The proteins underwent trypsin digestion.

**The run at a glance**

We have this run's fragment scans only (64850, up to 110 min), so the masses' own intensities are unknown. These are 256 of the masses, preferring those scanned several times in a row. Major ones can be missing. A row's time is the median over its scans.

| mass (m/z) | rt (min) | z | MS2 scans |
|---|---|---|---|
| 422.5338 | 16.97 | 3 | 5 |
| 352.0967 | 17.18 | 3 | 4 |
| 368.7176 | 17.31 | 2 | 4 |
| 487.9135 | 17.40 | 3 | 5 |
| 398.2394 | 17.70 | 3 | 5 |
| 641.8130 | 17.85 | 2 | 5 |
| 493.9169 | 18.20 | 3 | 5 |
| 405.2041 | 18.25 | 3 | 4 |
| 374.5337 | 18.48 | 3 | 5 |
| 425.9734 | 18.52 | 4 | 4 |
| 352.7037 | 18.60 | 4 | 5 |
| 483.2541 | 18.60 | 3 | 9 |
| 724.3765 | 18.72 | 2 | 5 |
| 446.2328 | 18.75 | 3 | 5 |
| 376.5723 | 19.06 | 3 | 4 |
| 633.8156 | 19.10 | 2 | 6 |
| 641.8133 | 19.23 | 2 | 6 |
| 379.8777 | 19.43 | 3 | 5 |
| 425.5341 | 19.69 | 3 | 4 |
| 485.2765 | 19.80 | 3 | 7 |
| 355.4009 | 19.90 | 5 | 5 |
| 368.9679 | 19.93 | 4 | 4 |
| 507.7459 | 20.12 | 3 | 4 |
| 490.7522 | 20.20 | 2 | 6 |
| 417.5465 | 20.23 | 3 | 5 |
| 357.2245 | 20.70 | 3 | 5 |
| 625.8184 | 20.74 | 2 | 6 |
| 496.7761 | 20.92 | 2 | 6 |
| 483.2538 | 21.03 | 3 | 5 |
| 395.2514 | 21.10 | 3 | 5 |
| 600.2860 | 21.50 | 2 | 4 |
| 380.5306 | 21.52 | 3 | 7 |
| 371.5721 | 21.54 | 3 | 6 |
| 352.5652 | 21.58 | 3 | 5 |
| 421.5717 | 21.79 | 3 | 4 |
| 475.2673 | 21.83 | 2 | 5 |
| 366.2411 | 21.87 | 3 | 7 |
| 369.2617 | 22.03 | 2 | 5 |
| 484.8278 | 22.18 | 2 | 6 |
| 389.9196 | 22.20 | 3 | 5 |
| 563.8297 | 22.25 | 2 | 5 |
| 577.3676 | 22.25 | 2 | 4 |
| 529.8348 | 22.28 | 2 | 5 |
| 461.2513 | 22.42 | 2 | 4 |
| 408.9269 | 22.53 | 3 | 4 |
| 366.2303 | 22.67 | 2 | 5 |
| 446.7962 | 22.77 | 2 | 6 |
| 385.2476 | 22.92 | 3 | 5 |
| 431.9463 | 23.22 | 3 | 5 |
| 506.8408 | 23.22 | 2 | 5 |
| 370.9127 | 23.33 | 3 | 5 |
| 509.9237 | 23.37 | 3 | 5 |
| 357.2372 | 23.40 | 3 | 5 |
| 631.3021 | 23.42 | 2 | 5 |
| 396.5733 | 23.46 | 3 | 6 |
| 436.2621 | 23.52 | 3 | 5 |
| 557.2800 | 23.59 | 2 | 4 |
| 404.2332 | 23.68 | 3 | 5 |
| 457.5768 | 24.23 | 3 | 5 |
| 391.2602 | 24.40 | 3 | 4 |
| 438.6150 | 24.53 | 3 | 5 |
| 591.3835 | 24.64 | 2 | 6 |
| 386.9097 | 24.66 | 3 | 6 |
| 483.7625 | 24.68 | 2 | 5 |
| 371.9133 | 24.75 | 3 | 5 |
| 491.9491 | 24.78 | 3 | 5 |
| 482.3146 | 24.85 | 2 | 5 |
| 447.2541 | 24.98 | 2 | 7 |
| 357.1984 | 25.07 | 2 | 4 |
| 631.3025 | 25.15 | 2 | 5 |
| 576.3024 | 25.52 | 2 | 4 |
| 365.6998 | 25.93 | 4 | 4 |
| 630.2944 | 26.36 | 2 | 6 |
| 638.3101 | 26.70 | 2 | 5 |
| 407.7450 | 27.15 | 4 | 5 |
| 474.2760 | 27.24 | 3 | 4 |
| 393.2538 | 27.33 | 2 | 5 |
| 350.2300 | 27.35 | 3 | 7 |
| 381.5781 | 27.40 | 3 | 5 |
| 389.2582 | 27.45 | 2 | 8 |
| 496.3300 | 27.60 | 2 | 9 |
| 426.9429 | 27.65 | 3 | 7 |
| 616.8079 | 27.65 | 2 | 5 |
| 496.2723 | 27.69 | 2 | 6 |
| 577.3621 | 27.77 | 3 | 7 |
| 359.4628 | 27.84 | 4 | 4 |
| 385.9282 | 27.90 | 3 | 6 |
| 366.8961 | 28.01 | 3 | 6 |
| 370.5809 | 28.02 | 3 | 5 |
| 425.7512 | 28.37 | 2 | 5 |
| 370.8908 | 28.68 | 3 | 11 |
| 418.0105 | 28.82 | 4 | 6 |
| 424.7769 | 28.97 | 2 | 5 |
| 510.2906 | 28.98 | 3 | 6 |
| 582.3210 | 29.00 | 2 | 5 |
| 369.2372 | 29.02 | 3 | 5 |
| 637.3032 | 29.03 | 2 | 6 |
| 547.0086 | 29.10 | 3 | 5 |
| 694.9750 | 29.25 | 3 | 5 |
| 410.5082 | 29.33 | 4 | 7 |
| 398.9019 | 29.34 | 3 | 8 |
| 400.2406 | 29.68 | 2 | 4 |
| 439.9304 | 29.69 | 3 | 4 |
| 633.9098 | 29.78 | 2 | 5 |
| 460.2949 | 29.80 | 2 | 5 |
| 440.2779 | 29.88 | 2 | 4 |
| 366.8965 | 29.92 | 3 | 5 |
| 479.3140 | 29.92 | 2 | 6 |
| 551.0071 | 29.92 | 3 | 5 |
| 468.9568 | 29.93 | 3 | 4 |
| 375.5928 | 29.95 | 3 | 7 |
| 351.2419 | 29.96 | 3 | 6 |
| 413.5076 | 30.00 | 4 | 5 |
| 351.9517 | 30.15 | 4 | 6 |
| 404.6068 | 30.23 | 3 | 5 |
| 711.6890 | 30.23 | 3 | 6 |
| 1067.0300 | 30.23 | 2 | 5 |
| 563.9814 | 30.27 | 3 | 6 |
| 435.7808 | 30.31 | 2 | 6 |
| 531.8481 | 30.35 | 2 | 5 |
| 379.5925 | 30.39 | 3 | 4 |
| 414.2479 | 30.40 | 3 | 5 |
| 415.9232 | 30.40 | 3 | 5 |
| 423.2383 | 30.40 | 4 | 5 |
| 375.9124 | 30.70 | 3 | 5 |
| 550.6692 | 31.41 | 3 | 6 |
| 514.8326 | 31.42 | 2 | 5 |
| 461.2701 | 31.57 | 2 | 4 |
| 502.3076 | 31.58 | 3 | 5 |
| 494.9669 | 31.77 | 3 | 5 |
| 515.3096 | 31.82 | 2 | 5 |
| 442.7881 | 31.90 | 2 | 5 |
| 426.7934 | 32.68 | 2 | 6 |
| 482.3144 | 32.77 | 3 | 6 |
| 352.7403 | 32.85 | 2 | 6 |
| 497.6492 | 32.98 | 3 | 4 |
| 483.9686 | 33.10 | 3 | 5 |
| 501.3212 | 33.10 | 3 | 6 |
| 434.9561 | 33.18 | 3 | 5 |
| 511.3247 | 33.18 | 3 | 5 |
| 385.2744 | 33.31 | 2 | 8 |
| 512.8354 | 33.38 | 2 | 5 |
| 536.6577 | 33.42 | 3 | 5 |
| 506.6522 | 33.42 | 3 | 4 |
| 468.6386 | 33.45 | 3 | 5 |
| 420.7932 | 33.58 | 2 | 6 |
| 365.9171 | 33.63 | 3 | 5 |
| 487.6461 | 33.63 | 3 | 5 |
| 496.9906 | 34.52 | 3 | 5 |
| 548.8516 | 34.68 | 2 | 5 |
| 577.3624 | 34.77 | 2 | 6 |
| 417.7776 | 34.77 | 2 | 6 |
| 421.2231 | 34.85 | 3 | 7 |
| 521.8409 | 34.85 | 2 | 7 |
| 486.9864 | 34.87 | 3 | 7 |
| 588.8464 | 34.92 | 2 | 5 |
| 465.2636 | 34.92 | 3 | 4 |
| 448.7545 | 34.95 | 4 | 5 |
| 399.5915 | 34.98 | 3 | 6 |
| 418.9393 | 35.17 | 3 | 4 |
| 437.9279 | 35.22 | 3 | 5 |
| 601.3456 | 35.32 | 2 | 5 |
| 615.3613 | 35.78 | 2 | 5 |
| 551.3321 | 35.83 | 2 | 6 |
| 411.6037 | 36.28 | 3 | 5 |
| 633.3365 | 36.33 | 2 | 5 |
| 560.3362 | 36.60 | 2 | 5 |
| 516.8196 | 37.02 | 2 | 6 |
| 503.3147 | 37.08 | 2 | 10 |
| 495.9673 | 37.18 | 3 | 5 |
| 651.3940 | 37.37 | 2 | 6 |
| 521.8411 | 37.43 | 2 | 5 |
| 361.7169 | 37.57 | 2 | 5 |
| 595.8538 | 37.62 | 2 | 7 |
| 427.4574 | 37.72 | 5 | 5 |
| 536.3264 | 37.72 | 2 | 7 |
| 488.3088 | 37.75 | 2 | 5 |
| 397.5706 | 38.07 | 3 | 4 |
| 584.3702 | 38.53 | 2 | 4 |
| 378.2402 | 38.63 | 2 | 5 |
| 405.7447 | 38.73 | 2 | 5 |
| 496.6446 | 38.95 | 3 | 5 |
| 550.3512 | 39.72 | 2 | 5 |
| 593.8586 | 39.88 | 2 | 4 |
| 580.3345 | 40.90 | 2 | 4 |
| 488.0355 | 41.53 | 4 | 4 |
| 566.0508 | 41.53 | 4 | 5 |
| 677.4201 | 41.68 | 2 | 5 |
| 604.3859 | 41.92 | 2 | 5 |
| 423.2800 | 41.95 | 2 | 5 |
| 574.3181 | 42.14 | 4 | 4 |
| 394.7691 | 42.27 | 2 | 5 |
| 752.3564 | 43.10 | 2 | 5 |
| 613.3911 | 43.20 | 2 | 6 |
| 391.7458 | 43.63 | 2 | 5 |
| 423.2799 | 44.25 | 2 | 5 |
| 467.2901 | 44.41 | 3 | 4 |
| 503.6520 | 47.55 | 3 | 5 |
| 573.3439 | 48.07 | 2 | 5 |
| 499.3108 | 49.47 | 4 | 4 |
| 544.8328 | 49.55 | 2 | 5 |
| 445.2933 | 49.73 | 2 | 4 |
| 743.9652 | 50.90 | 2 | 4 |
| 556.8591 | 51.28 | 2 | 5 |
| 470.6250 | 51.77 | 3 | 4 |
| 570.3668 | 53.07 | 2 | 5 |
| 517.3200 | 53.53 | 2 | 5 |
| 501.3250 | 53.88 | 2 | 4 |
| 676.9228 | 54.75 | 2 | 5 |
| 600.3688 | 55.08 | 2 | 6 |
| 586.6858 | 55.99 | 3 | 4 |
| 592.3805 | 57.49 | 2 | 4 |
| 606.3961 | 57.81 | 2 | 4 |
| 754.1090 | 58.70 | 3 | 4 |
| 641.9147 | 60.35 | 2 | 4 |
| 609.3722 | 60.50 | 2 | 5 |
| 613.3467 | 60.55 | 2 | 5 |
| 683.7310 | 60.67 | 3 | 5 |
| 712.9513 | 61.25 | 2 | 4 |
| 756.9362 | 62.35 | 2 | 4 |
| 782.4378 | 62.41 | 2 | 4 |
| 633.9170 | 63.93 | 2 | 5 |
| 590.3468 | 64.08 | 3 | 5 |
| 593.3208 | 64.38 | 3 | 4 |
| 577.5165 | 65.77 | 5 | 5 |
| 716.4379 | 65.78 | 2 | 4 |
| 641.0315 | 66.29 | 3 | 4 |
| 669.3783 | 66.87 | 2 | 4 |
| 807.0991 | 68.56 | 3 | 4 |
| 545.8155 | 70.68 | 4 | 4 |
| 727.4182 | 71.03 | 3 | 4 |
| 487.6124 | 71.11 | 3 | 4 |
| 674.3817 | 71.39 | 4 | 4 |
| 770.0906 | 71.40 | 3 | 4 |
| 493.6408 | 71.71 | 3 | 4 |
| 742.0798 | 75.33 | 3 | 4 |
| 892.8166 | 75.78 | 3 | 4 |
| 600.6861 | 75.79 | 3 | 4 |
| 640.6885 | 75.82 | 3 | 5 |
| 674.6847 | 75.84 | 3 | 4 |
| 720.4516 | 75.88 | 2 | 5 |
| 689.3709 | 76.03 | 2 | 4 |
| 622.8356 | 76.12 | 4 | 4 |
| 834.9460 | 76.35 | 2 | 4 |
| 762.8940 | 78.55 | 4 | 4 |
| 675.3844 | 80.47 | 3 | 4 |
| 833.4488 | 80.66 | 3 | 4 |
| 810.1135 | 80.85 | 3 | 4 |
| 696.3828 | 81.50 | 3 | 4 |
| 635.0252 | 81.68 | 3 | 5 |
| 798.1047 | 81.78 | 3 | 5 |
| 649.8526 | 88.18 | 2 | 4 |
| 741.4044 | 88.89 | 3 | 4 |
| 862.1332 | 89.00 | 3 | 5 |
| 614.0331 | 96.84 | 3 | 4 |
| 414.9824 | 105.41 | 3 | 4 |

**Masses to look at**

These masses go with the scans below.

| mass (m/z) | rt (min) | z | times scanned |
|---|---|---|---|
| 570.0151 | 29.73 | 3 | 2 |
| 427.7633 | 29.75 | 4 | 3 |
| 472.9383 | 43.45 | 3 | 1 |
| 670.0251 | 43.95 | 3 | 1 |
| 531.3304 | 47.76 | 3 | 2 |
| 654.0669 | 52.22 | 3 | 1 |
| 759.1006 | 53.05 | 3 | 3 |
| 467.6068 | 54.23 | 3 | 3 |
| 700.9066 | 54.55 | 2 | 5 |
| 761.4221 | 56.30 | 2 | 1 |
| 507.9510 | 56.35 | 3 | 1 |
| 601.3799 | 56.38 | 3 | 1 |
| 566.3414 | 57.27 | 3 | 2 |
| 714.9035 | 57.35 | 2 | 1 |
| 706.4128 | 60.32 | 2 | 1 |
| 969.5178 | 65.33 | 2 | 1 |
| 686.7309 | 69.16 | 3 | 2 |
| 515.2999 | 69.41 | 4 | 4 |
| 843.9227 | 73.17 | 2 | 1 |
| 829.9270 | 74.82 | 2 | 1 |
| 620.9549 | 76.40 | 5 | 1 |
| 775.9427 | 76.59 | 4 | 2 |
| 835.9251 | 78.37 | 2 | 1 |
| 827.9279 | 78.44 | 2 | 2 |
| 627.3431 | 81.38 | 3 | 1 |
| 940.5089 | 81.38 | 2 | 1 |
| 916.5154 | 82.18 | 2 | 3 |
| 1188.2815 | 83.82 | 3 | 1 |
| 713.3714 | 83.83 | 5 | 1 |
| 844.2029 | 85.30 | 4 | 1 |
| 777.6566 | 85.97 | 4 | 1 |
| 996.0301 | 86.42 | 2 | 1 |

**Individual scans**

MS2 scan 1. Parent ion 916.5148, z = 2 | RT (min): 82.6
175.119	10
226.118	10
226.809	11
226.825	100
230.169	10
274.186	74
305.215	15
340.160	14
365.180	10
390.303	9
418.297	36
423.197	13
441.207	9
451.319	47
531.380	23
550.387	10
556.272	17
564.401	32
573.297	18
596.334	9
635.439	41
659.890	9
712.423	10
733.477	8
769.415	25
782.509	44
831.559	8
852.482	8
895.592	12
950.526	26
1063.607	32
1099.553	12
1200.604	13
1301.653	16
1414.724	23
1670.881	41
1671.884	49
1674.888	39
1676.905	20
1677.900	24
Likeliest peptide: [+304.2071]-LLTTCNIPVPSDVR, near certain, 99%
Peaks accounted for: 175.119 y1, 274.186 y2, 305.215 whole tag, 390.303 a1, 418.297 b1, 531.380 b2, 556.272 y5-NH3, 573.297 y5, 733.477 b4, 769.415 y7, 950.526 b6, 1063.607 b7, 1099.553 y10, 1200.604 y11, 1301.653 y12, 1414.724 y13

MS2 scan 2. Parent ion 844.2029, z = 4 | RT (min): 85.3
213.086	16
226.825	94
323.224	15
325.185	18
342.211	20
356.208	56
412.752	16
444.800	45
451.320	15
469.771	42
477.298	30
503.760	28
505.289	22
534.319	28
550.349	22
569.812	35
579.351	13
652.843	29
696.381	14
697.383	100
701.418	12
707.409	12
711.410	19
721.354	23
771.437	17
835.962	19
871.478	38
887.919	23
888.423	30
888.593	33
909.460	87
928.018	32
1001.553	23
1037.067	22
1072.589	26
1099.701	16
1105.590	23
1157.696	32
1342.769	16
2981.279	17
Likeliest peptide: [+304.2071]-ATPHINAEMGDFADVVLMPGDPLRAK[+304.2071], near certain, 99%
Peaks accounted for: 213.086 DP internal, 226.825 y3+++, 356.208 b4++, 412.752 b5++, 444.800 y5++, 451.320 y1, 469.771 b6++, 477.298 b2, 505.289 b7++, 569.812 b8++, 579.351 y8++, 701.418 y10++, 711.410 b4, 721.354 b11++, 887.919 b14++, 888.423 b14++ 13C, 888.593 y5, 1157.696 y8

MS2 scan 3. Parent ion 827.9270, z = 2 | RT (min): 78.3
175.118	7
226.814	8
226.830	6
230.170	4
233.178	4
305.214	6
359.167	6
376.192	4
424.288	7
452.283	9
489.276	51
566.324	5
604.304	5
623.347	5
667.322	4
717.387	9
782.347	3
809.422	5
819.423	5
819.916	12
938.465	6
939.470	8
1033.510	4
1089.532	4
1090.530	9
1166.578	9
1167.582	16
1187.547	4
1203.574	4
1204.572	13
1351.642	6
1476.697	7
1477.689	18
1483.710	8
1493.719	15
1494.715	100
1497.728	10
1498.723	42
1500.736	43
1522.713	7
Likeliest peptide: [+304.2071]-FNGWELDINSR, near certain, 99%
Peaks accounted for: 175.118 y1, 305.214 whole tag, 359.167 y3-NH3, 376.192 y3, 424.288 a1, 452.283 b1, 489.276 y4, 566.324 b2, 604.304 y5, 623.347 b3, 717.387 y6, 809.422 b4, 938.465 b5, 1089.532 y9, 1166.578 b7, 1203.574 y10

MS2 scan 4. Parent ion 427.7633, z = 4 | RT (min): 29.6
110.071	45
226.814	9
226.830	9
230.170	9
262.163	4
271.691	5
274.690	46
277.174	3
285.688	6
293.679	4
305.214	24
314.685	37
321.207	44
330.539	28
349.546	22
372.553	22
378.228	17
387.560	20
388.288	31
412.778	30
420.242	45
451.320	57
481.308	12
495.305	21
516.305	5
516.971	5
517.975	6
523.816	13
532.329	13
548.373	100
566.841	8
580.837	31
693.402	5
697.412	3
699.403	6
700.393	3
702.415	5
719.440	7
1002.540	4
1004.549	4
Likeliest peptide: [+304.2071]-DK[+304.2071]HGNPK[+304.2071], near certain, 98%
Peaks accounted for: 110.071 imm(H), 274.690 y2++, 305.214 whole tag, 330.539 b3+++, 349.546 b4+++, 387.560 b5+++, 420.242 b1, 451.320 y1, 495.305 b3++, 523.816 b4++, 548.373 y2, 580.837 b5++, 702.415 y4-NH3, 719.440 y4

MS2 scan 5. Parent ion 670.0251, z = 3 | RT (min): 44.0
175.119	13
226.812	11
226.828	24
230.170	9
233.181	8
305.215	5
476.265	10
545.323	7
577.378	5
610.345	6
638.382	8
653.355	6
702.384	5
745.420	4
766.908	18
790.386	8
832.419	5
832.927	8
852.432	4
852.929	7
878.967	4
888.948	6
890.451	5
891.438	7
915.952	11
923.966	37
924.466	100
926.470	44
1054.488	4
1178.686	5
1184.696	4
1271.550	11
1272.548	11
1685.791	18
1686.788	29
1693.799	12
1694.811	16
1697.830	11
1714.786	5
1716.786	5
Likeliest peptide: [+304.2071]-K[+304.2071]GC[+57.0215]YTGQEMVAR, near certain, 99%
Peaks accounted for: 175.119 y1, 305.215 whole tag, 476.265 y4, 702.384 b7++, 766.908 b8++, 790.386 y7, 832.419 b9++, 832.927 b9++ 13C, 891.438 y8, 1054.488 y9, 1271.550 y11, 1272.548 y11 13C

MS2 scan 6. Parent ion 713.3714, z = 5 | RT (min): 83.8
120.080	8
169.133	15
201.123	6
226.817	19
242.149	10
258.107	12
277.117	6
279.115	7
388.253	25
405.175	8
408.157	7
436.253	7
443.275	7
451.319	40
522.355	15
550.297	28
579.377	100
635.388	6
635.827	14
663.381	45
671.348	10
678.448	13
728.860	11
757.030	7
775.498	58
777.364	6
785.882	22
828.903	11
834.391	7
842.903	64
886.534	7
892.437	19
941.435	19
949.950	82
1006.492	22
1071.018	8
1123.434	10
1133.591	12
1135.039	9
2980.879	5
Likeliest peptide: [+304.2071]-MNIINGGEHADNNVDIQEFMIQPVGAK[+304.2071], near certain, 99%
Peaks accounted for: 120.080 imm(F), 242.149 IQ internal, 258.107 QE internal, 277.117 EF internal, 279.115 FM internal, 388.253 y5++, 405.175 QEF internal, 408.157 EFM internal, 436.253 b1, 451.319 y1, 522.355 y2, 550.297 b2, 579.377 y3, 635.388 a3, 635.827 b9++, 663.381 b3, 671.348 b10++, 678.448 y4, 728.860 b11++, 775.498 y5, 777.364 b12-NH3++, 785.882 b12++, 834.391 b13-NH3++, 842.903 b13++, 886.534 y6-NH3, 892.437 b14++, 941.435 b15-NH3++, 949.950 b15++, 1006.492 b16++, 1133.591 b8, 1135.039 b18++

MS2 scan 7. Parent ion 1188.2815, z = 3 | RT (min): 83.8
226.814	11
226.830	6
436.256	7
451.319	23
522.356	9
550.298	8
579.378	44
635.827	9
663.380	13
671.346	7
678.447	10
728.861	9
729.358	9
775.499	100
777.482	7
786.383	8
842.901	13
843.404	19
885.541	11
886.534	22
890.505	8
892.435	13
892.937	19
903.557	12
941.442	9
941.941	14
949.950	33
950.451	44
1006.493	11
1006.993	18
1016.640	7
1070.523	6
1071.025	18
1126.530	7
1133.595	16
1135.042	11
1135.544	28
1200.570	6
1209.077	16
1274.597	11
Same neutral mass as scan 6, at another charge and at about the same time. Shared peaks include scan 6's b15++, b16++, b18++, y1, y2, y3, y4 and y5.
Likeliest peptide: [+304.2071]-MNIINGGEHADNNVDIQEFMIQPVGAK[+304.2071], near certain, 99%
Peaks accounted for: 436.256 b1, 451.319 y1, 522.356 y2, 550.298 b2, 579.378 y3, 635.827 b9++, 663.380 b3, 671.346 b10++, 678.447 y4, 728.861 b11++, 729.358 b11++ 13C, 775.499 y5, 842.901 b13++, 843.404 b13++ 13C, 886.534 y6-NH3, 890.505 b5, 892.435 b14++, 892.937 b14++ 13C, 903.557 y6, 941.442 b15-NH3++, 941.941 b15-NH3++ 13C, 949.950 b15++, 950.451 b15++ 13C, 1006.493 b16++, 1006.993 b16++ 13C, 1016.640 y7, 1070.523 b17++, 1126.530 b18-NH3++, 1133.595 b8, 1135.042 b18++, 1135.544 b18++ 13C

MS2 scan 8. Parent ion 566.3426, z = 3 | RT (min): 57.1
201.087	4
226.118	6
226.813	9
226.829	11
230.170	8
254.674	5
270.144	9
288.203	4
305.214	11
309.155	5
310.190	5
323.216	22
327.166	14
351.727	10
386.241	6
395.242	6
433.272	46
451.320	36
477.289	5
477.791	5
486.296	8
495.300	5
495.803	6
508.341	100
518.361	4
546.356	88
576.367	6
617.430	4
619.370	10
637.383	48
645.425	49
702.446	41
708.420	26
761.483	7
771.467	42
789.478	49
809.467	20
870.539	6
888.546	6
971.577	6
Likeliest peptide: [+304.2071]-QLVGSVTAEGK[+304.2071], near certain, 99%
Peaks accounted for: 201.087 AE internal, 254.674 y2++, 305.214 whole tag, 310.190 y3-H2O++, 433.272 b1, 451.320 y1, 508.341 y2, 518.361 a2, 546.356 b2, 617.430 a3, 619.370 y3-H2O, 637.383 y3, 645.425 b3, 702.446 b4, 708.420 y4, 761.483 a5, 771.467 b5-H2O, 789.478 b5, 809.467 y5, 870.539 b6-H2O, 888.546 b6, 971.577 b7-H2O

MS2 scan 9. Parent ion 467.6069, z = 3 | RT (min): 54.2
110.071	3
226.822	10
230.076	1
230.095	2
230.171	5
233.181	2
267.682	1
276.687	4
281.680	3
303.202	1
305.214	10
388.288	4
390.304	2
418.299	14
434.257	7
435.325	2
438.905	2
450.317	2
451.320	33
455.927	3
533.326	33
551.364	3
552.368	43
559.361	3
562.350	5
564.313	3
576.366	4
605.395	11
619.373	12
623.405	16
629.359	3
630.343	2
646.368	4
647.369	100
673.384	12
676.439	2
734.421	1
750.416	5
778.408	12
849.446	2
Likeliest peptide: [+304.2071]-LDNMATK[+304.2071], near certain, 99%
Peaks accounted for: 230.076 DN internal, 267.682 y2-H2O++, 276.687 y2++, 303.202 y3-H2O++, 305.214 whole tag, 390.304 a1, 418.299 b1, 451.320 y1, 533.326 b2, 552.368 y2, 605.395 y3-H2O, 619.373 a3, 623.405 y3, 629.359 b3-H2O, 630.343 b3-NH3, 647.369 b3, 750.416 a4, 778.408 b4, 849.446 b5

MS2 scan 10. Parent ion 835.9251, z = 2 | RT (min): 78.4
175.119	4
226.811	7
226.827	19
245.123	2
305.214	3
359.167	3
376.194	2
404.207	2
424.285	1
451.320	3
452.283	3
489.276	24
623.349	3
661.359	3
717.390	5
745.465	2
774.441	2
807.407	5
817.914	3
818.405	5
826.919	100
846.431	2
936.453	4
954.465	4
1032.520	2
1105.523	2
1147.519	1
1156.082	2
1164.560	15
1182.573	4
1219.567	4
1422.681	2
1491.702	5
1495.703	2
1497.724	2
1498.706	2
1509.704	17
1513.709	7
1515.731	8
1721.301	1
Against scan 3, this peptide measures about 16.00 Da heavier. Shared peaks include scan 3's b1, b3, y1, y3, y4 and y6. Moved by the same mass: scan 3's b5 to 954.465, b7 to 1182.573, y9 to 1105.523, y10 to 1219.567.
Likeliest peptide: [+304.2071]-FNGW[+15.9949]ELDINSR, likely, 75%; or other, long shot, 25%
Peaks accounted for: 175.119 y1, 245.123 y2-NH3, 305.214 whole tag, 359.167 y3-NH3, 376.194 y3, 424.285 a1, 452.283 b1, 489.276 y4, 623.349 b3, 717.390 y6, 807.407 b4-H2O, 826.919 precursor-H2O++, 846.431 y7, 936.453 b5-H2O, 954.465 b5, 1105.523 y9, 1164.560 b7-H2O, 1182.573 b7, 1219.567 y10

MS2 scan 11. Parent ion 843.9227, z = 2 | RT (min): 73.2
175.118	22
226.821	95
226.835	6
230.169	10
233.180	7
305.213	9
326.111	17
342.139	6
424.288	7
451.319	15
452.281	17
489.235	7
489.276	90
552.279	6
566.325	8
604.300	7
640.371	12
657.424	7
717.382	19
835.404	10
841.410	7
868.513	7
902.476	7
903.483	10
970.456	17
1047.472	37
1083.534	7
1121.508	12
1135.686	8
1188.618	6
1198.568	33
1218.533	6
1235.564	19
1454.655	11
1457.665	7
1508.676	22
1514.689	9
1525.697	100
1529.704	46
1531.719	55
Against scan 3, the neutral mass is about 31.99 Da heavier. Shared peaks include scan 3's b1, b2, y1, y4, y5 and y6. Shifted by that mass: that scan's b4 to 841.410, b5 to 970.456, b7 to 1198.568, y9 to 1121.508, y10 to 1235.564.
Likeliest peptide: [+304.2071]-FNGW[+31.9898]ELDINSR, very likely, 90%
Peaks accounted for: 175.118 y1, 305.213 whole tag, 424.288 a1, 452.281 b1, 489.276 y4, 566.325 b2, 604.300 y5, 717.382 y6, 835.404 precursor-NH3++, 841.410 b4, 970.456 b5, 1047.472 y8-NH3, 1083.534 b6, 1121.508 y9, 1198.568 b7, 1218.533 y10-NH3, 1235.564 y10

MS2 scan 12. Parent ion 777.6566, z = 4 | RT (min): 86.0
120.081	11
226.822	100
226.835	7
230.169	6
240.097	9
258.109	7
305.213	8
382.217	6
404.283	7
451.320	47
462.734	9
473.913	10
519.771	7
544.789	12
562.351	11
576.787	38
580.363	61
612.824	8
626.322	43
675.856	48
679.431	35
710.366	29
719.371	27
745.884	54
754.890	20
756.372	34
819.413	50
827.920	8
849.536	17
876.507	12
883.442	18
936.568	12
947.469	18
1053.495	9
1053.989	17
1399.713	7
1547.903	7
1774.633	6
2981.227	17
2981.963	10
Likeliest peptide: [+304.2071]-AM[+15.9949]TYHLDVVSAEQQMFSGLVEK[+304.2071], near certain, 99%
Peaks accounted for: 120.081 imm(F), 240.097 EQ-H2O internal, 258.109 EQ internal, 305.213 whole tag, 451.320 y1, 462.734 b5++, 562.351 y2-H2O, 576.787 b7++, 580.363 y2, 626.322 b8++, 675.856 b9++, 679.431 y3, 710.366 b10-H2O++, 719.371 b10++, 745.884 b11-H2O++, 754.890 b11++, 819.413 b12++, 849.536 y5, 883.442 b13++, 936.568 y6, 947.469 b14++

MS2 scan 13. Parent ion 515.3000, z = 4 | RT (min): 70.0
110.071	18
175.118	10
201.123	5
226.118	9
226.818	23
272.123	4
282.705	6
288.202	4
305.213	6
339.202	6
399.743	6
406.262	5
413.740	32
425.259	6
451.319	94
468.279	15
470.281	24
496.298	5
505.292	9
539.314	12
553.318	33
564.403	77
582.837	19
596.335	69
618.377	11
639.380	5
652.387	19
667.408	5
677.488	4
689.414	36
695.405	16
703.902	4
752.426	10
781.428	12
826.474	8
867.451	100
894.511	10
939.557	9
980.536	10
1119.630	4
Likeliest peptide: [+304.2071]-AELAHLPQLEVGAHLR, near certain, 99%
Peaks accounted for: 110.071 imm(H), 175.118 y1, 288.202 y2, 305.213 whole tag, 339.202 LPQ internal, 413.740 b5++, 425.259 y3, 470.281 b6++, 496.298 y4, 505.292 b2, 553.318 y5, 582.837 b8++, 618.377 b3, 639.380 b9++, 652.387 y6, 689.414 b4, 703.902 b10++, 781.428 y7, 826.474 b5, 894.511 y8, 939.557 b6, 1119.630 y10
Probable co-eluting peptide: [+304.2071]-YAGVGDIIK[+304.2071] [z=3] - 451.319 y1, 539.314 b2, 564.403 y2, 596.335 b3, 677.488 y3, 695.405 b4, 752.426 b5, 867.451 b6, 980.536 b7

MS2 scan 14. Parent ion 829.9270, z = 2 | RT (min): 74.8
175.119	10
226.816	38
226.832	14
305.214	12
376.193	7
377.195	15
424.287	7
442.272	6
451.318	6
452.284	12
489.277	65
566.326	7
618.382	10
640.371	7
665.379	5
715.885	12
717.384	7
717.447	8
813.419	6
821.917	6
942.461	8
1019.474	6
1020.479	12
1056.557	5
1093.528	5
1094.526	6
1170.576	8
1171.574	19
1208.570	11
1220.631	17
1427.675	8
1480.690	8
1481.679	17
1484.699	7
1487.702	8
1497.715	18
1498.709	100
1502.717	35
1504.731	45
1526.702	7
Against scan 3, this peptide measures about 4.00 Da heavier. The peaks in common include scan 3's b1, b2, y1, y3, y4 and y6. Shifted by that mass: that scan's b4 to 813.419, b5 to 942.461, b7 to 1170.576, y9 to 1093.528.
Likeliest peptide: [+304.2071]-FNGW[+3.9949]ELDINSR, very likely, 90%
Peaks accounted for: 175.119 y1, 305.214 whole tag, 376.193 y3, 424.287 a1, 452.284 b1, 489.277 y4, 566.326 b2, 717.384 y6, 813.419 b4, 942.461 b5, 1019.474 y8-NH3, 1093.528 y9, 1094.526 y9 13C, 1170.576 b7

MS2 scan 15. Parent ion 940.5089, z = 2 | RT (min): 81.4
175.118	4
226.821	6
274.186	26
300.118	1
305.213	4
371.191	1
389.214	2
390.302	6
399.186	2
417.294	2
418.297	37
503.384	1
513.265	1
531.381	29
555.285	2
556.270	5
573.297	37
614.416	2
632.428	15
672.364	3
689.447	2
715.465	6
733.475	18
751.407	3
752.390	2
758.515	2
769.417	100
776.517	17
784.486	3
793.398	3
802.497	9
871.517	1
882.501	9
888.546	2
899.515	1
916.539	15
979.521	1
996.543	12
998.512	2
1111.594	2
Against scan 1, this peptide measures about 47.99 Da heavier. Shared peaks include scan 1's b1, b2, b4, y1, y2, y5 and y7. Moved by the same mass: scan 1's b6 to 998.512, b7 to 1111.594.
Likeliest peptide: [+304.2071]-LLTTC[+47.9847]NIPVPSDVR, very likely, 90%
Peaks accounted for: 175.118 y1, 274.186 y2, 300.118 PSD internal, 305.213 whole tag, 389.214 y3, 390.302 a1, 399.186 VPSD internal, 418.297 b1, 503.384 a2, 531.381 b2, 555.285 y5-H2O, 556.270 y5-NH3, 573.297 y5, 614.416 b3-H2O, 632.428 b3, 672.364 y6, 715.465 b4-H2O, 733.475 b4, 751.407 y7-H2O, 752.390 y7-NH3, 769.417 y7, 882.501 y8, 979.521 y9-NH3, 996.543 y9, 998.512 b6, 1111.594 b7

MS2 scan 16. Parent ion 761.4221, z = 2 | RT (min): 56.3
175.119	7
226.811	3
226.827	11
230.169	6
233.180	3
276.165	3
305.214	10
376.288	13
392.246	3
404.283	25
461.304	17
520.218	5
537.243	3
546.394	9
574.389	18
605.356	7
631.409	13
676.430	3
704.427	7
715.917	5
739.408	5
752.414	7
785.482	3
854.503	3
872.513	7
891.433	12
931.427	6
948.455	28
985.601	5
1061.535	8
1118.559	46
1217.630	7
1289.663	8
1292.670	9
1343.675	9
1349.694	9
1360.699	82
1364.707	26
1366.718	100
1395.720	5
Likeliest peptide: [+304.2071]-VGIGPGSIC[+57.0215]TTR, near certain, 99%
Peaks accounted for: 175.119 y1, 276.165 y2, 305.214 whole tag, 376.288 a1, 404.283 b1, 461.304 b2, 520.218 y4-NH3, 537.243 y4, 546.394 a3, 574.389 b3, 631.409 b4, 752.414 precursor-H2O++, 785.482 b6, 854.503 b7-H2O, 872.513 b7, 891.433 y8, 931.427 y9-NH3, 948.455 y9, 985.601 b8, 1061.535 y10, 1118.559 y11

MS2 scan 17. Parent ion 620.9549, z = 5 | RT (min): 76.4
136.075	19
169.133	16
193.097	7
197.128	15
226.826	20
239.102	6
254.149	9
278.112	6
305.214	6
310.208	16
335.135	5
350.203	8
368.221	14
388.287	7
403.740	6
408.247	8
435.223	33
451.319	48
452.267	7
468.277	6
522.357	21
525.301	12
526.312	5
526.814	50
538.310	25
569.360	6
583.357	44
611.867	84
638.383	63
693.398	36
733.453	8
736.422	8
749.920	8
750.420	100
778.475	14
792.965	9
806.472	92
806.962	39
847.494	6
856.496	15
Likeliest peptide: [+304.2071]-EADK[+304.2071]LGYNLVVLDSQNNPAK[+304.2071], near certain, 99%
Peaks accounted for: 136.075 imm(Y), 278.112 YN internal, 305.214 whole tag, 310.208 y3++, 335.135 GYN internal, 451.319 y1, 522.357 y2, 526.814 b4++, 583.357 b5++, 611.867 b6++, 693.398 b7++, 733.453 y4, 750.420 b8++, 806.962 b9++, 847.494 y5, 856.496 b10++

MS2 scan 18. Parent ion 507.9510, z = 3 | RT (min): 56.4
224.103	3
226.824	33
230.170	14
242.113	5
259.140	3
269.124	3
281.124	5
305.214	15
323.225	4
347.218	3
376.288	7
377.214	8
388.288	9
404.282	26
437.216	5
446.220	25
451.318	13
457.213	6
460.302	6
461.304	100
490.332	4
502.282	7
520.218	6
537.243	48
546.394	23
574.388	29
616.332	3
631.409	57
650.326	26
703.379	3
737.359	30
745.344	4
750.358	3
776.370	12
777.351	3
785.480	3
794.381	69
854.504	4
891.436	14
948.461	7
The same neutral mass as scan 16, in a different charge state and at about the same time. The peaks in common include that scan's b1, b2, b3, b4, b6, y4, y8 and y9.
Likeliest peptide: [+304.2071]-VGIGPGSIC[+57.0215]TTR, near certain, 99%
Peaks accounted for: 224.103 PGS-H2O internal, 242.113 PGS internal, 259.140 y2-NH3, 269.124 y4++, 305.214 whole tag, 376.288 a1, 377.214 y3, 404.282 b1, 437.216 y8-H2O++, 446.220 y8++, 461.304 b2, 520.218 y4-NH3, 537.243 y4, 546.394 a3, 574.388 b3, 631.409 b4, 650.326 y5, 737.359 y6, 776.370 y7-H2O, 777.351 y7-NH3, 785.480 b6, 794.381 y7, 854.504 b7-H2O, 891.436 y8, 948.461 y9

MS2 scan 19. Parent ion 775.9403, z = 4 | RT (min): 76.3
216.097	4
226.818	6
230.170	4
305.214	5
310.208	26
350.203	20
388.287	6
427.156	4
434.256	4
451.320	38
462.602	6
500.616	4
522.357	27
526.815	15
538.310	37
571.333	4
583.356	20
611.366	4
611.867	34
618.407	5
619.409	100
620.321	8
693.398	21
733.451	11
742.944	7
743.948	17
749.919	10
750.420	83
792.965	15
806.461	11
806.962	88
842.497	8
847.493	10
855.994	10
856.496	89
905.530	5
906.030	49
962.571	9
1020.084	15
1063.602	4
The same neutral mass as scan 17, at another charge and at about the same time. Shared peaks include that scan's b8++, b9++, b10++, y1, y2, y3++, y4 and y5.
Likeliest peptide: [+304.2071]-EADK[+304.2071]LGYNLVVLDSQNNPAK[+304.2071], near certain, 99%
Peaks accounted for: 216.097 SQ internal, 305.214 whole tag, 310.208 y3++, 434.256 b1, 451.320 y1, 522.357 y2, 526.815 b4++, 583.356 b5++, 611.867 b6++, 619.409 y3, 620.321 b3, 693.398 b7++, 733.451 y4, 750.420 b8++, 806.962 b9++, 847.493 y5, 856.496 b10++, 906.030 b11++, 962.571 b12++, 1020.084 b13++, 1063.602 b14++

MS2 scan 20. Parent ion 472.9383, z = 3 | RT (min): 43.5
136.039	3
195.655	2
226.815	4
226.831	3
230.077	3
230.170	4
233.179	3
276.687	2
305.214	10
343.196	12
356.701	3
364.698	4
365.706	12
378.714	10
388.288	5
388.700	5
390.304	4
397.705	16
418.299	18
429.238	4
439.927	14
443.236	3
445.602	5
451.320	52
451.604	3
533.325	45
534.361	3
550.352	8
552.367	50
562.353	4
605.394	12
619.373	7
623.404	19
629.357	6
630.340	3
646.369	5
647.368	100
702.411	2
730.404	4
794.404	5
Relative to scan 9, the neutral mass is about 15.99 Da heavier. Shared peaks include scan 9's b1, b2, b3, y1, y2, y2++ and y3. Shifted by that mass: that scan's b4 to 794.404.
Likeliest peptide: [+304.2071]-LDNM[+15.9949]ATK[+304.2071], near certain, 99%
Peaks accounted for: 230.077 DN internal, 276.687 y2++, 305.214 whole tag, 390.304 a1, 418.299 b1, 451.320 y1, 451.604 precursor-CH4SO+++, 533.325 b2, 534.361 y2-H2O, 552.367 y2, 605.394 y3-H2O, 619.373 a3, 623.404 y3, 629.357 b3-H2O, 630.340 b3-NH3, 647.368 b3, 730.404 b4-CH4SO, 794.404 b4

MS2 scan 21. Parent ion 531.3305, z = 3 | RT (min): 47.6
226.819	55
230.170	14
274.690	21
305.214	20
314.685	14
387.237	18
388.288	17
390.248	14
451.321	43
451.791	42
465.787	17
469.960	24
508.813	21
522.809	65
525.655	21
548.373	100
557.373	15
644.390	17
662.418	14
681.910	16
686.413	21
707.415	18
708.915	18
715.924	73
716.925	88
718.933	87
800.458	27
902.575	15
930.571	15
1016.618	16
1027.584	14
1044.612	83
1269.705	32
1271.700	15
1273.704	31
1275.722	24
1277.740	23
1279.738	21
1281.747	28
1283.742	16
Likeliest peptide: [+304.2071]-RIENLNPK[+304.2071], very likely, 90%
Peaks accounted for: 274.690 y2++, 305.214 whole tag, 451.321 y1, 465.787 b5++, 522.809 b6++, 525.655 precursor-NH3+++, 548.373 y2, 557.373 b2-NH3, 662.418 y3, 686.413 b3-NH3, 800.458 b4-NH3, 902.575 a5, 930.571 b5, 1016.618 a6, 1027.584 b6-NH3, 1044.612 b6

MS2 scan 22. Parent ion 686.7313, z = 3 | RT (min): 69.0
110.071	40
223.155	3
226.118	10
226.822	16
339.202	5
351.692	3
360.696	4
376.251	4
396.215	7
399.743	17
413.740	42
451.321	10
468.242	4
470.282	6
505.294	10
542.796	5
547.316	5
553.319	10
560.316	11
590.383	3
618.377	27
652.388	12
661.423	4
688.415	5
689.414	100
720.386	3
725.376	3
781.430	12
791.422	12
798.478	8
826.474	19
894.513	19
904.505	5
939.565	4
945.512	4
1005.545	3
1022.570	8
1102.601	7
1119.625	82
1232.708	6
The same neutral mass as scan 13, in a different charge state. The peaks in common include scan 13's b5++, b6, b6++, y5, y6, y7, y8 and y10.
Likeliest peptide: [+304.2071]-AELAHLPQLEVGAHLR, near certain, 99%
Peaks accounted for: 110.071 imm(H), 226.118 PQ internal, 339.202 LPQ internal, 376.251 b1, 413.740 b5++, 468.242 PQLE internal, 470.282 b6++, 505.294 b2, 553.319 y5, 560.316 y10++, 590.383 a3, 618.377 b3, 652.388 y6, 661.423 a4, 689.414 b4, 781.430 y7, 798.478 a5, 826.474 b5, 894.513 y8, 939.565 b6, 1005.545 y9-NH3, 1022.570 y9, 1102.601 y10-NH3, 1119.625 y10, 1232.708 y11

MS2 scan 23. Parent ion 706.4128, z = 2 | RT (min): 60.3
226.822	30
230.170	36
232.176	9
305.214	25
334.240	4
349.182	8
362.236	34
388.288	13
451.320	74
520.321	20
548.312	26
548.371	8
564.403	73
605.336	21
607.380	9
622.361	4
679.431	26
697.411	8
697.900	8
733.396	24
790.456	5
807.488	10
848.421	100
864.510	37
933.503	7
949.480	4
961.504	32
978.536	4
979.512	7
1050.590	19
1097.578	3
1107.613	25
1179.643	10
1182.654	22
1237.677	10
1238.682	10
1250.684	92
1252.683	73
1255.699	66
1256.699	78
Likeliest peptide: [+304.2071]-GWGQDLK[+304.2071], near certain, 99%
Peaks accounted for: 305.214 whole tag, 334.240 a1, 362.236 b1, 451.320 y1, 520.321 a2, 548.312 b2, 564.403 y2, 605.336 b3, 679.431 y3, 697.411 precursor-H2O++, 697.900 precursor-NH3++, 733.396 b4, 790.456 y4-NH3, 807.488 y4, 848.421 b5, 864.510 y5, 961.504 b6, 1050.590 y6

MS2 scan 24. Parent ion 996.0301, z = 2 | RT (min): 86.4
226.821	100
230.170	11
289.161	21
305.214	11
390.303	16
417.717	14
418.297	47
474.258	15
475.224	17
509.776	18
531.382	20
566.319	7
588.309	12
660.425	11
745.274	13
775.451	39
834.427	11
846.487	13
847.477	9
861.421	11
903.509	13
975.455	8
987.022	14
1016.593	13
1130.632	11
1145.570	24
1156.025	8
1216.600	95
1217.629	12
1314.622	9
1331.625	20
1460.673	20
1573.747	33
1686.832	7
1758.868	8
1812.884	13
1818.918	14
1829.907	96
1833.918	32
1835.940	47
Likeliest peptide: [+304.2071]-LLEDAGLNSWLGEGGR, near certain, 99%
Peaks accounted for: 289.161 y3, 305.214 whole tag, 390.303 a1, 418.297 b1, 475.224 y5, 531.382 b2, 588.309 y6, 660.425 b3, 775.451 b4, 846.487 b5, 861.421 y8, 903.509 b6, 975.455 y9, 987.022 precursor-H2O++, 1016.593 b7, 1130.632 b8, 1145.570 y11, 1216.600 y12, 1331.625 y13, 1460.673 y14, 1573.747 y15

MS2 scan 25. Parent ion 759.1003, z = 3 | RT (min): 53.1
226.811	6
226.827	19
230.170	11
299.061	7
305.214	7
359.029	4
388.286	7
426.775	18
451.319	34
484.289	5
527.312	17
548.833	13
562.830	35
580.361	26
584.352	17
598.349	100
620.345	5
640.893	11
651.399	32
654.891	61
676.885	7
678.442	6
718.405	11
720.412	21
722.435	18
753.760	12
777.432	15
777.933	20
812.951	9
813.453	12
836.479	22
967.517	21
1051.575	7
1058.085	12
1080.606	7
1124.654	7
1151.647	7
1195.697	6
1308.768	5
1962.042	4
Likeliest peptide: [+304.2071]-K[+304.2071]DSNAAIMNAAEK[+304.2071], near certain, 99%
Peaks accounted for: 305.214 whole tag, 426.775 b2++, 451.319 y1, 527.312 b4++, 562.830 b5++, 580.361 y2, 598.349 b6++, 651.399 y3, 654.891 b7++, 720.412 b8++, 722.435 y4, 777.432 b9++, 777.933 b9++ 13C, 812.951 b10++, 813.453 b10++ 13C, 836.479 y5, 967.517 y6, 1080.606 y7, 1124.654 b5, 1151.647 y8, 1195.697 b6, 1308.768 b7

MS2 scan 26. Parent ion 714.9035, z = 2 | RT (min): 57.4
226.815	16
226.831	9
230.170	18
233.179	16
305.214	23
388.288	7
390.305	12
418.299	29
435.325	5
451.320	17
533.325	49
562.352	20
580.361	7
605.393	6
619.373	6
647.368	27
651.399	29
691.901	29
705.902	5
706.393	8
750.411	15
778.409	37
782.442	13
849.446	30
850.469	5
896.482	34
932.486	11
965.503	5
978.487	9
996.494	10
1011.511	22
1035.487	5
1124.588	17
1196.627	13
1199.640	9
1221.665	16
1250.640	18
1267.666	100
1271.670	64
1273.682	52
Against scan 9, this peptide measures about 27.99 Da heavier. The peaks in common include that scan's b1, b2, b3, b4, b5 and y1. Shifted by that mass: that scan's y2 to 580.361, y3 to 651.399.
Likeliest peptide: [+304.2071]-LDNMAT[+27.9949]K[+304.2071], very likely, 90%
Peaks accounted for: 305.214 whole tag, 390.305 a1, 418.299 b1, 451.320 y1, 533.325 b2, 562.352 y2-H2O, 580.361 y2, 619.373 a3, 647.368 b3, 651.399 y3, 705.902 precursor-H2O++, 706.393 precursor-NH3++, 750.411 a4, 778.409 b4, 782.442 y4, 849.446 b5, 896.482 y5, 978.487 b6, 1011.511 y6

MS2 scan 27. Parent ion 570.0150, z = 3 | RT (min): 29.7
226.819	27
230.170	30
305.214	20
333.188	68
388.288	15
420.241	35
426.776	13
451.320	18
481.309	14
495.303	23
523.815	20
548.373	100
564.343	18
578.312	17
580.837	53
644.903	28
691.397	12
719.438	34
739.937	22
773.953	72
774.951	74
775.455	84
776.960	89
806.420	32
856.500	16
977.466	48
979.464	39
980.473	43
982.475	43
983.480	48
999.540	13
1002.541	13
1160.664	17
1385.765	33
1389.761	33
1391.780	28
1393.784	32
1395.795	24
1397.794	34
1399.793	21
The same neutral mass as scan 4, in a different charge state and at about the same time. The peaks in common include that scan's b1, b3++, b4++, b5++, y1, y2 and y4.
Likeliest peptide: [+304.2071]-DK[+304.2071]HGNPK[+304.2071], near certain, 99%
Peaks accounted for: 305.214 whole tag, 420.241 b1, 426.776 b2++, 451.320 y1, 495.303 b3++, 523.815 b4++, 548.373 y2, 564.343 precursor-NH3+++, 580.837 b5++, 644.903 y6++, 719.438 y4, 856.500 y5, 1160.664 b5
Probable co-eluting peptide: [+304.2071]-GSEIDSAR [z=2] - 333.188 y3, 578.312 b3, 691.397 b4, 806.420 b5

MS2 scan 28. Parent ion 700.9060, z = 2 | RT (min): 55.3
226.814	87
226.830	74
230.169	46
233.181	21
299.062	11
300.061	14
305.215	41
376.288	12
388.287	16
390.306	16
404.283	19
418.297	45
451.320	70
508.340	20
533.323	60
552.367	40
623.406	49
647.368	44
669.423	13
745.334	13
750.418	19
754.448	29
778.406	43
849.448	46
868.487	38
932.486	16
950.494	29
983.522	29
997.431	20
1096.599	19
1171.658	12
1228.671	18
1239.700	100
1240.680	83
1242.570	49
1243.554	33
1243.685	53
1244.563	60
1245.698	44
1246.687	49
The same neutral mass as scan 9, in a different charge state. The peaks in common include scan 9's b1, b2, b3, b4, b5, y1, y2 and y3.
Likeliest peptide: [+304.2071]-LDNMATK[+304.2071], near certain, 99%
Peaks accounted for: 305.215 whole tag, 390.306 a1, 418.297 b1, 451.320 y1, 533.323 b2, 552.367 y2, 623.406 y3, 647.368 b3, 750.418 a4, 754.448 y4, 778.406 b4, 849.448 b5, 868.487 y5, 932.486 b6-H2O, 950.494 b6, 983.522 y6

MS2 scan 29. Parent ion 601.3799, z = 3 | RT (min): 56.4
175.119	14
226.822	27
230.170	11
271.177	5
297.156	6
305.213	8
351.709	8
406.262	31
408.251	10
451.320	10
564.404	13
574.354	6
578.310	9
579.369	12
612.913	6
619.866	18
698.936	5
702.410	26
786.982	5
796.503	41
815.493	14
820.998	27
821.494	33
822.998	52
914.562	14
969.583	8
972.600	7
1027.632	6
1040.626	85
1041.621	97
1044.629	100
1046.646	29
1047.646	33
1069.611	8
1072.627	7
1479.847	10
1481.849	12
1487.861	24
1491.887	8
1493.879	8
Likeliest peptide: [+304.2071]-TGDK[+304.2071]LDIK[+304.2071], very likely, 90%
Peaks accounted for: 305.213 whole tag, 406.262 b1, 451.320 y1, 564.404 y2, 578.310 b3, 612.913 y5++, 619.866 b6++, 698.936 y7++

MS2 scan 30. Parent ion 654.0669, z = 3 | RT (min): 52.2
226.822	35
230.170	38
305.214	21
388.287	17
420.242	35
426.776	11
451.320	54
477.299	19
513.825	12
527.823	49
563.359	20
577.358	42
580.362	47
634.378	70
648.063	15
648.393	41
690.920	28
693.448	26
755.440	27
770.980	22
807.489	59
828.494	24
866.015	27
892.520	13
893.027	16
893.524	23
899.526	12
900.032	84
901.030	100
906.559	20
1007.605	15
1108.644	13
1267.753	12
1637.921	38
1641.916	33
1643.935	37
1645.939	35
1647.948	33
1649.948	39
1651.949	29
Likeliest peptide: [+304.2071]-DK[+304.2071]TTVNLEK[+304.2071], near certain, 99%
Peaks accounted for: 305.214 whole tag, 420.242 b1, 426.776 b2++, 451.320 y1, 477.299 b3++, 527.823 b4++, 577.358 b5++, 580.362 y2, 634.378 b6++, 648.063 precursor-H2O+++, 648.393 precursor-NH3+++, 690.920 b7++, 693.448 y3, 755.440 b8++, 770.980 y8++, 807.489 y4, 906.559 y5, 1007.605 y6, 1108.644 y7, 1267.753 b6

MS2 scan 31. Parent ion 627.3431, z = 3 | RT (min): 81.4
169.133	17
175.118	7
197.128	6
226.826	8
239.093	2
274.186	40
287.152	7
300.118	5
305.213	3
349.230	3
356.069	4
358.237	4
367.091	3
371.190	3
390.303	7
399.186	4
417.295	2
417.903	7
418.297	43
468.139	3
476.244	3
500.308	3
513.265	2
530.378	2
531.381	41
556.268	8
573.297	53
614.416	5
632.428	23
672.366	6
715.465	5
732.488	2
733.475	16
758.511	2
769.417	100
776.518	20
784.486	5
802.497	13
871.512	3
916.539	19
Same neutral mass as scan 15, in a different charge state and at about the same time. Shared peaks include that scan's b2, b3, b4, y1, y2, y5, y6 and y7.
Likeliest peptide: [+304.2071]-LLTTC[+47.9847]NIPVPSDVR, very likely, 85%; or other, long shot, 15%
Peaks accounted for: 169.133 PV-CO internal, 175.118 y1, 197.128 PV internal, 274.186 y2, 287.152 y5++, 300.118 PSD internal, 305.213 whole tag, 367.091 TC[+47.9847]N internal, 390.303 a1, 399.186 VPSD internal, 418.297 b1, 468.139 TTC[+47.9847]N internal, 476.244 y4, 531.381 b2, 556.268 y5-NH3, 573.297 y5, 614.416 b3-H2O, 632.428 b3, 672.366 y6, 715.465 b4-H2O, 733.475 b4, 769.417 y7

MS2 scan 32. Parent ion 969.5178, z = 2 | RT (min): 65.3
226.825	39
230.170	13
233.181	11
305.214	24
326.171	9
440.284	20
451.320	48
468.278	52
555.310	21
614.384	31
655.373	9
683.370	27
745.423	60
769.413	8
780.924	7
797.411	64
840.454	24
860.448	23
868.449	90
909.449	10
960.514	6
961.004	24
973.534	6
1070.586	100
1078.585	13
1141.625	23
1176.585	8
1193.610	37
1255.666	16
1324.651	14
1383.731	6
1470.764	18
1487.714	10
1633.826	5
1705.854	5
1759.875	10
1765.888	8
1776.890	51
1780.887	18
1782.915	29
Likeliest peptide: [+304.2071]-YSQNAPLDMYK[+304.2071], near certain, 99%
Peaks accounted for: 305.214 whole tag, 326.171 PLD internal, 440.284 a1, 451.320 y1, 468.278 b1, 555.310 b2, 614.384 y2, 655.373 a3, 683.370 b3, 745.423 y3, 769.413 a4, 797.411 b4, 840.454 a5, 860.448 y4, 868.449 b5, 960.514 precursor-H2O++, 961.004 precursor-NH3++, 973.534 y5, 1070.586 y6, 1078.585 b7, 1141.625 y7, 1176.585 b8-NH3, 1193.610 b8, 1255.666 y8, 1324.651 b9, 1383.731 y9, 1470.764 y10, 1487.714 b10

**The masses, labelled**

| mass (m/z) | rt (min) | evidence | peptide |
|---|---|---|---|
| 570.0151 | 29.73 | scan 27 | [+304.2071]-DK[+304.2071]HGNPK[+304.2071] |
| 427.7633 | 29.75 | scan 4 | [+304.2071]-DK[+304.2071]HGNPK[+304.2071] |
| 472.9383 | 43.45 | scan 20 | [+304.2071]-LDNM[+15.9949]ATK[+304.2071] |
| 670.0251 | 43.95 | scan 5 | [+304.2071]-K[+304.2071]GC[+57.0215]YTGQEMVAR |
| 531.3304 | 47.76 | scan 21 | [+304.2071]-RIENLNPK[+304.2071] |
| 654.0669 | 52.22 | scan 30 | [+304.2071]-DK[+304.2071]TTVNLEK[+304.2071] |
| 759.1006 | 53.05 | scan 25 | [+304.2071]-K[+304.2071]DSNAAIMNAAEK[+304.2071] |
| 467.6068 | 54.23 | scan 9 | [+304.2071]-LDNMATK[+304.2071] |
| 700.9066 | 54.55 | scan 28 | [+304.2071]-LDNMATK[+304.2071] |
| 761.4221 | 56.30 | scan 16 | [+304.2071]-VGIGPGSIC[+57.0215]TTR |
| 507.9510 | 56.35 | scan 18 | [+304.2071]-VGIGPGSIC[+57.0215]TTR |
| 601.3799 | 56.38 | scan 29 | [+304.2071]-TGDK[+304.2071]LDIK[+304.2071] |
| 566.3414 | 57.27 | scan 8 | [+304.2071]-QLVGSVTAEGK[+304.2071] |
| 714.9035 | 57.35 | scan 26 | [+304.2071]-LDNMAT[+27.9949]K[+304.2071] |
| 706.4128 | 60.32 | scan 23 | [+304.2071]-GWGQDLK[+304.2071] |
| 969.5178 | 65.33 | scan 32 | [+304.2071]-YSQNAPLDMYK[+304.2071] |
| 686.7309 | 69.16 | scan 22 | [+304.2071]-AELAHLPQLEVGAHLR |
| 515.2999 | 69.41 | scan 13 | [+304.2071]-AELAHLPQLEVGAHLR |
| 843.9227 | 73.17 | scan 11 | [+304.2071]-FNGW[+31.9898]ELDINSR |
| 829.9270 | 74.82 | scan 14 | [+304.2071]-FNGW[+3.9949]ELDINSR |
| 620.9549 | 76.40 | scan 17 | [+304.2071]-EADK[+304.2071]LGYNLVVLDSQNNPAK[+304.2071] |
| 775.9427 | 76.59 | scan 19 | [+304.2071]-EADK[+304.2071]LGYNLVVLDSQNNPAK[+304.2071] |
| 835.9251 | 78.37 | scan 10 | [+304.2071]-FNGW[+15.9949]ELDINSR (uncertain) |
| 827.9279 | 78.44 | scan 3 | [+304.2071]-FNGWELDINSR |
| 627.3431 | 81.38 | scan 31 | [+304.2071]-LLTTC[+47.9847]NIPVPSDVR |
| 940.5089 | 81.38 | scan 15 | [+304.2071]-LLTTC[+47.9847]NIPVPSDVR |
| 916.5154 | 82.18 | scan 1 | [+304.2071]-LLTTCNIPVPSDVR |
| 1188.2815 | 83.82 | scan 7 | [+304.2071]-MNIINGGEHADNNVDIQEFMIQPVGAK[+304.2071] |
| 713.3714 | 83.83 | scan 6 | [+304.2071]-MNIINGGEHADNNVDIQEFMIQPVGAK[+304.2071] |
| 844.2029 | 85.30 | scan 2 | [+304.2071]-ATPHINAEMGDFADVVLMPGDPLRAK[+304.2071] |
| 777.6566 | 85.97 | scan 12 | [+304.2071]-AM[+15.9949]TYHLDVVSAEQQMFSGLVEK[+304.2071] |
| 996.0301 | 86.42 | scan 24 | [+304.2071]-LLEDAGLNSWLGEGGR |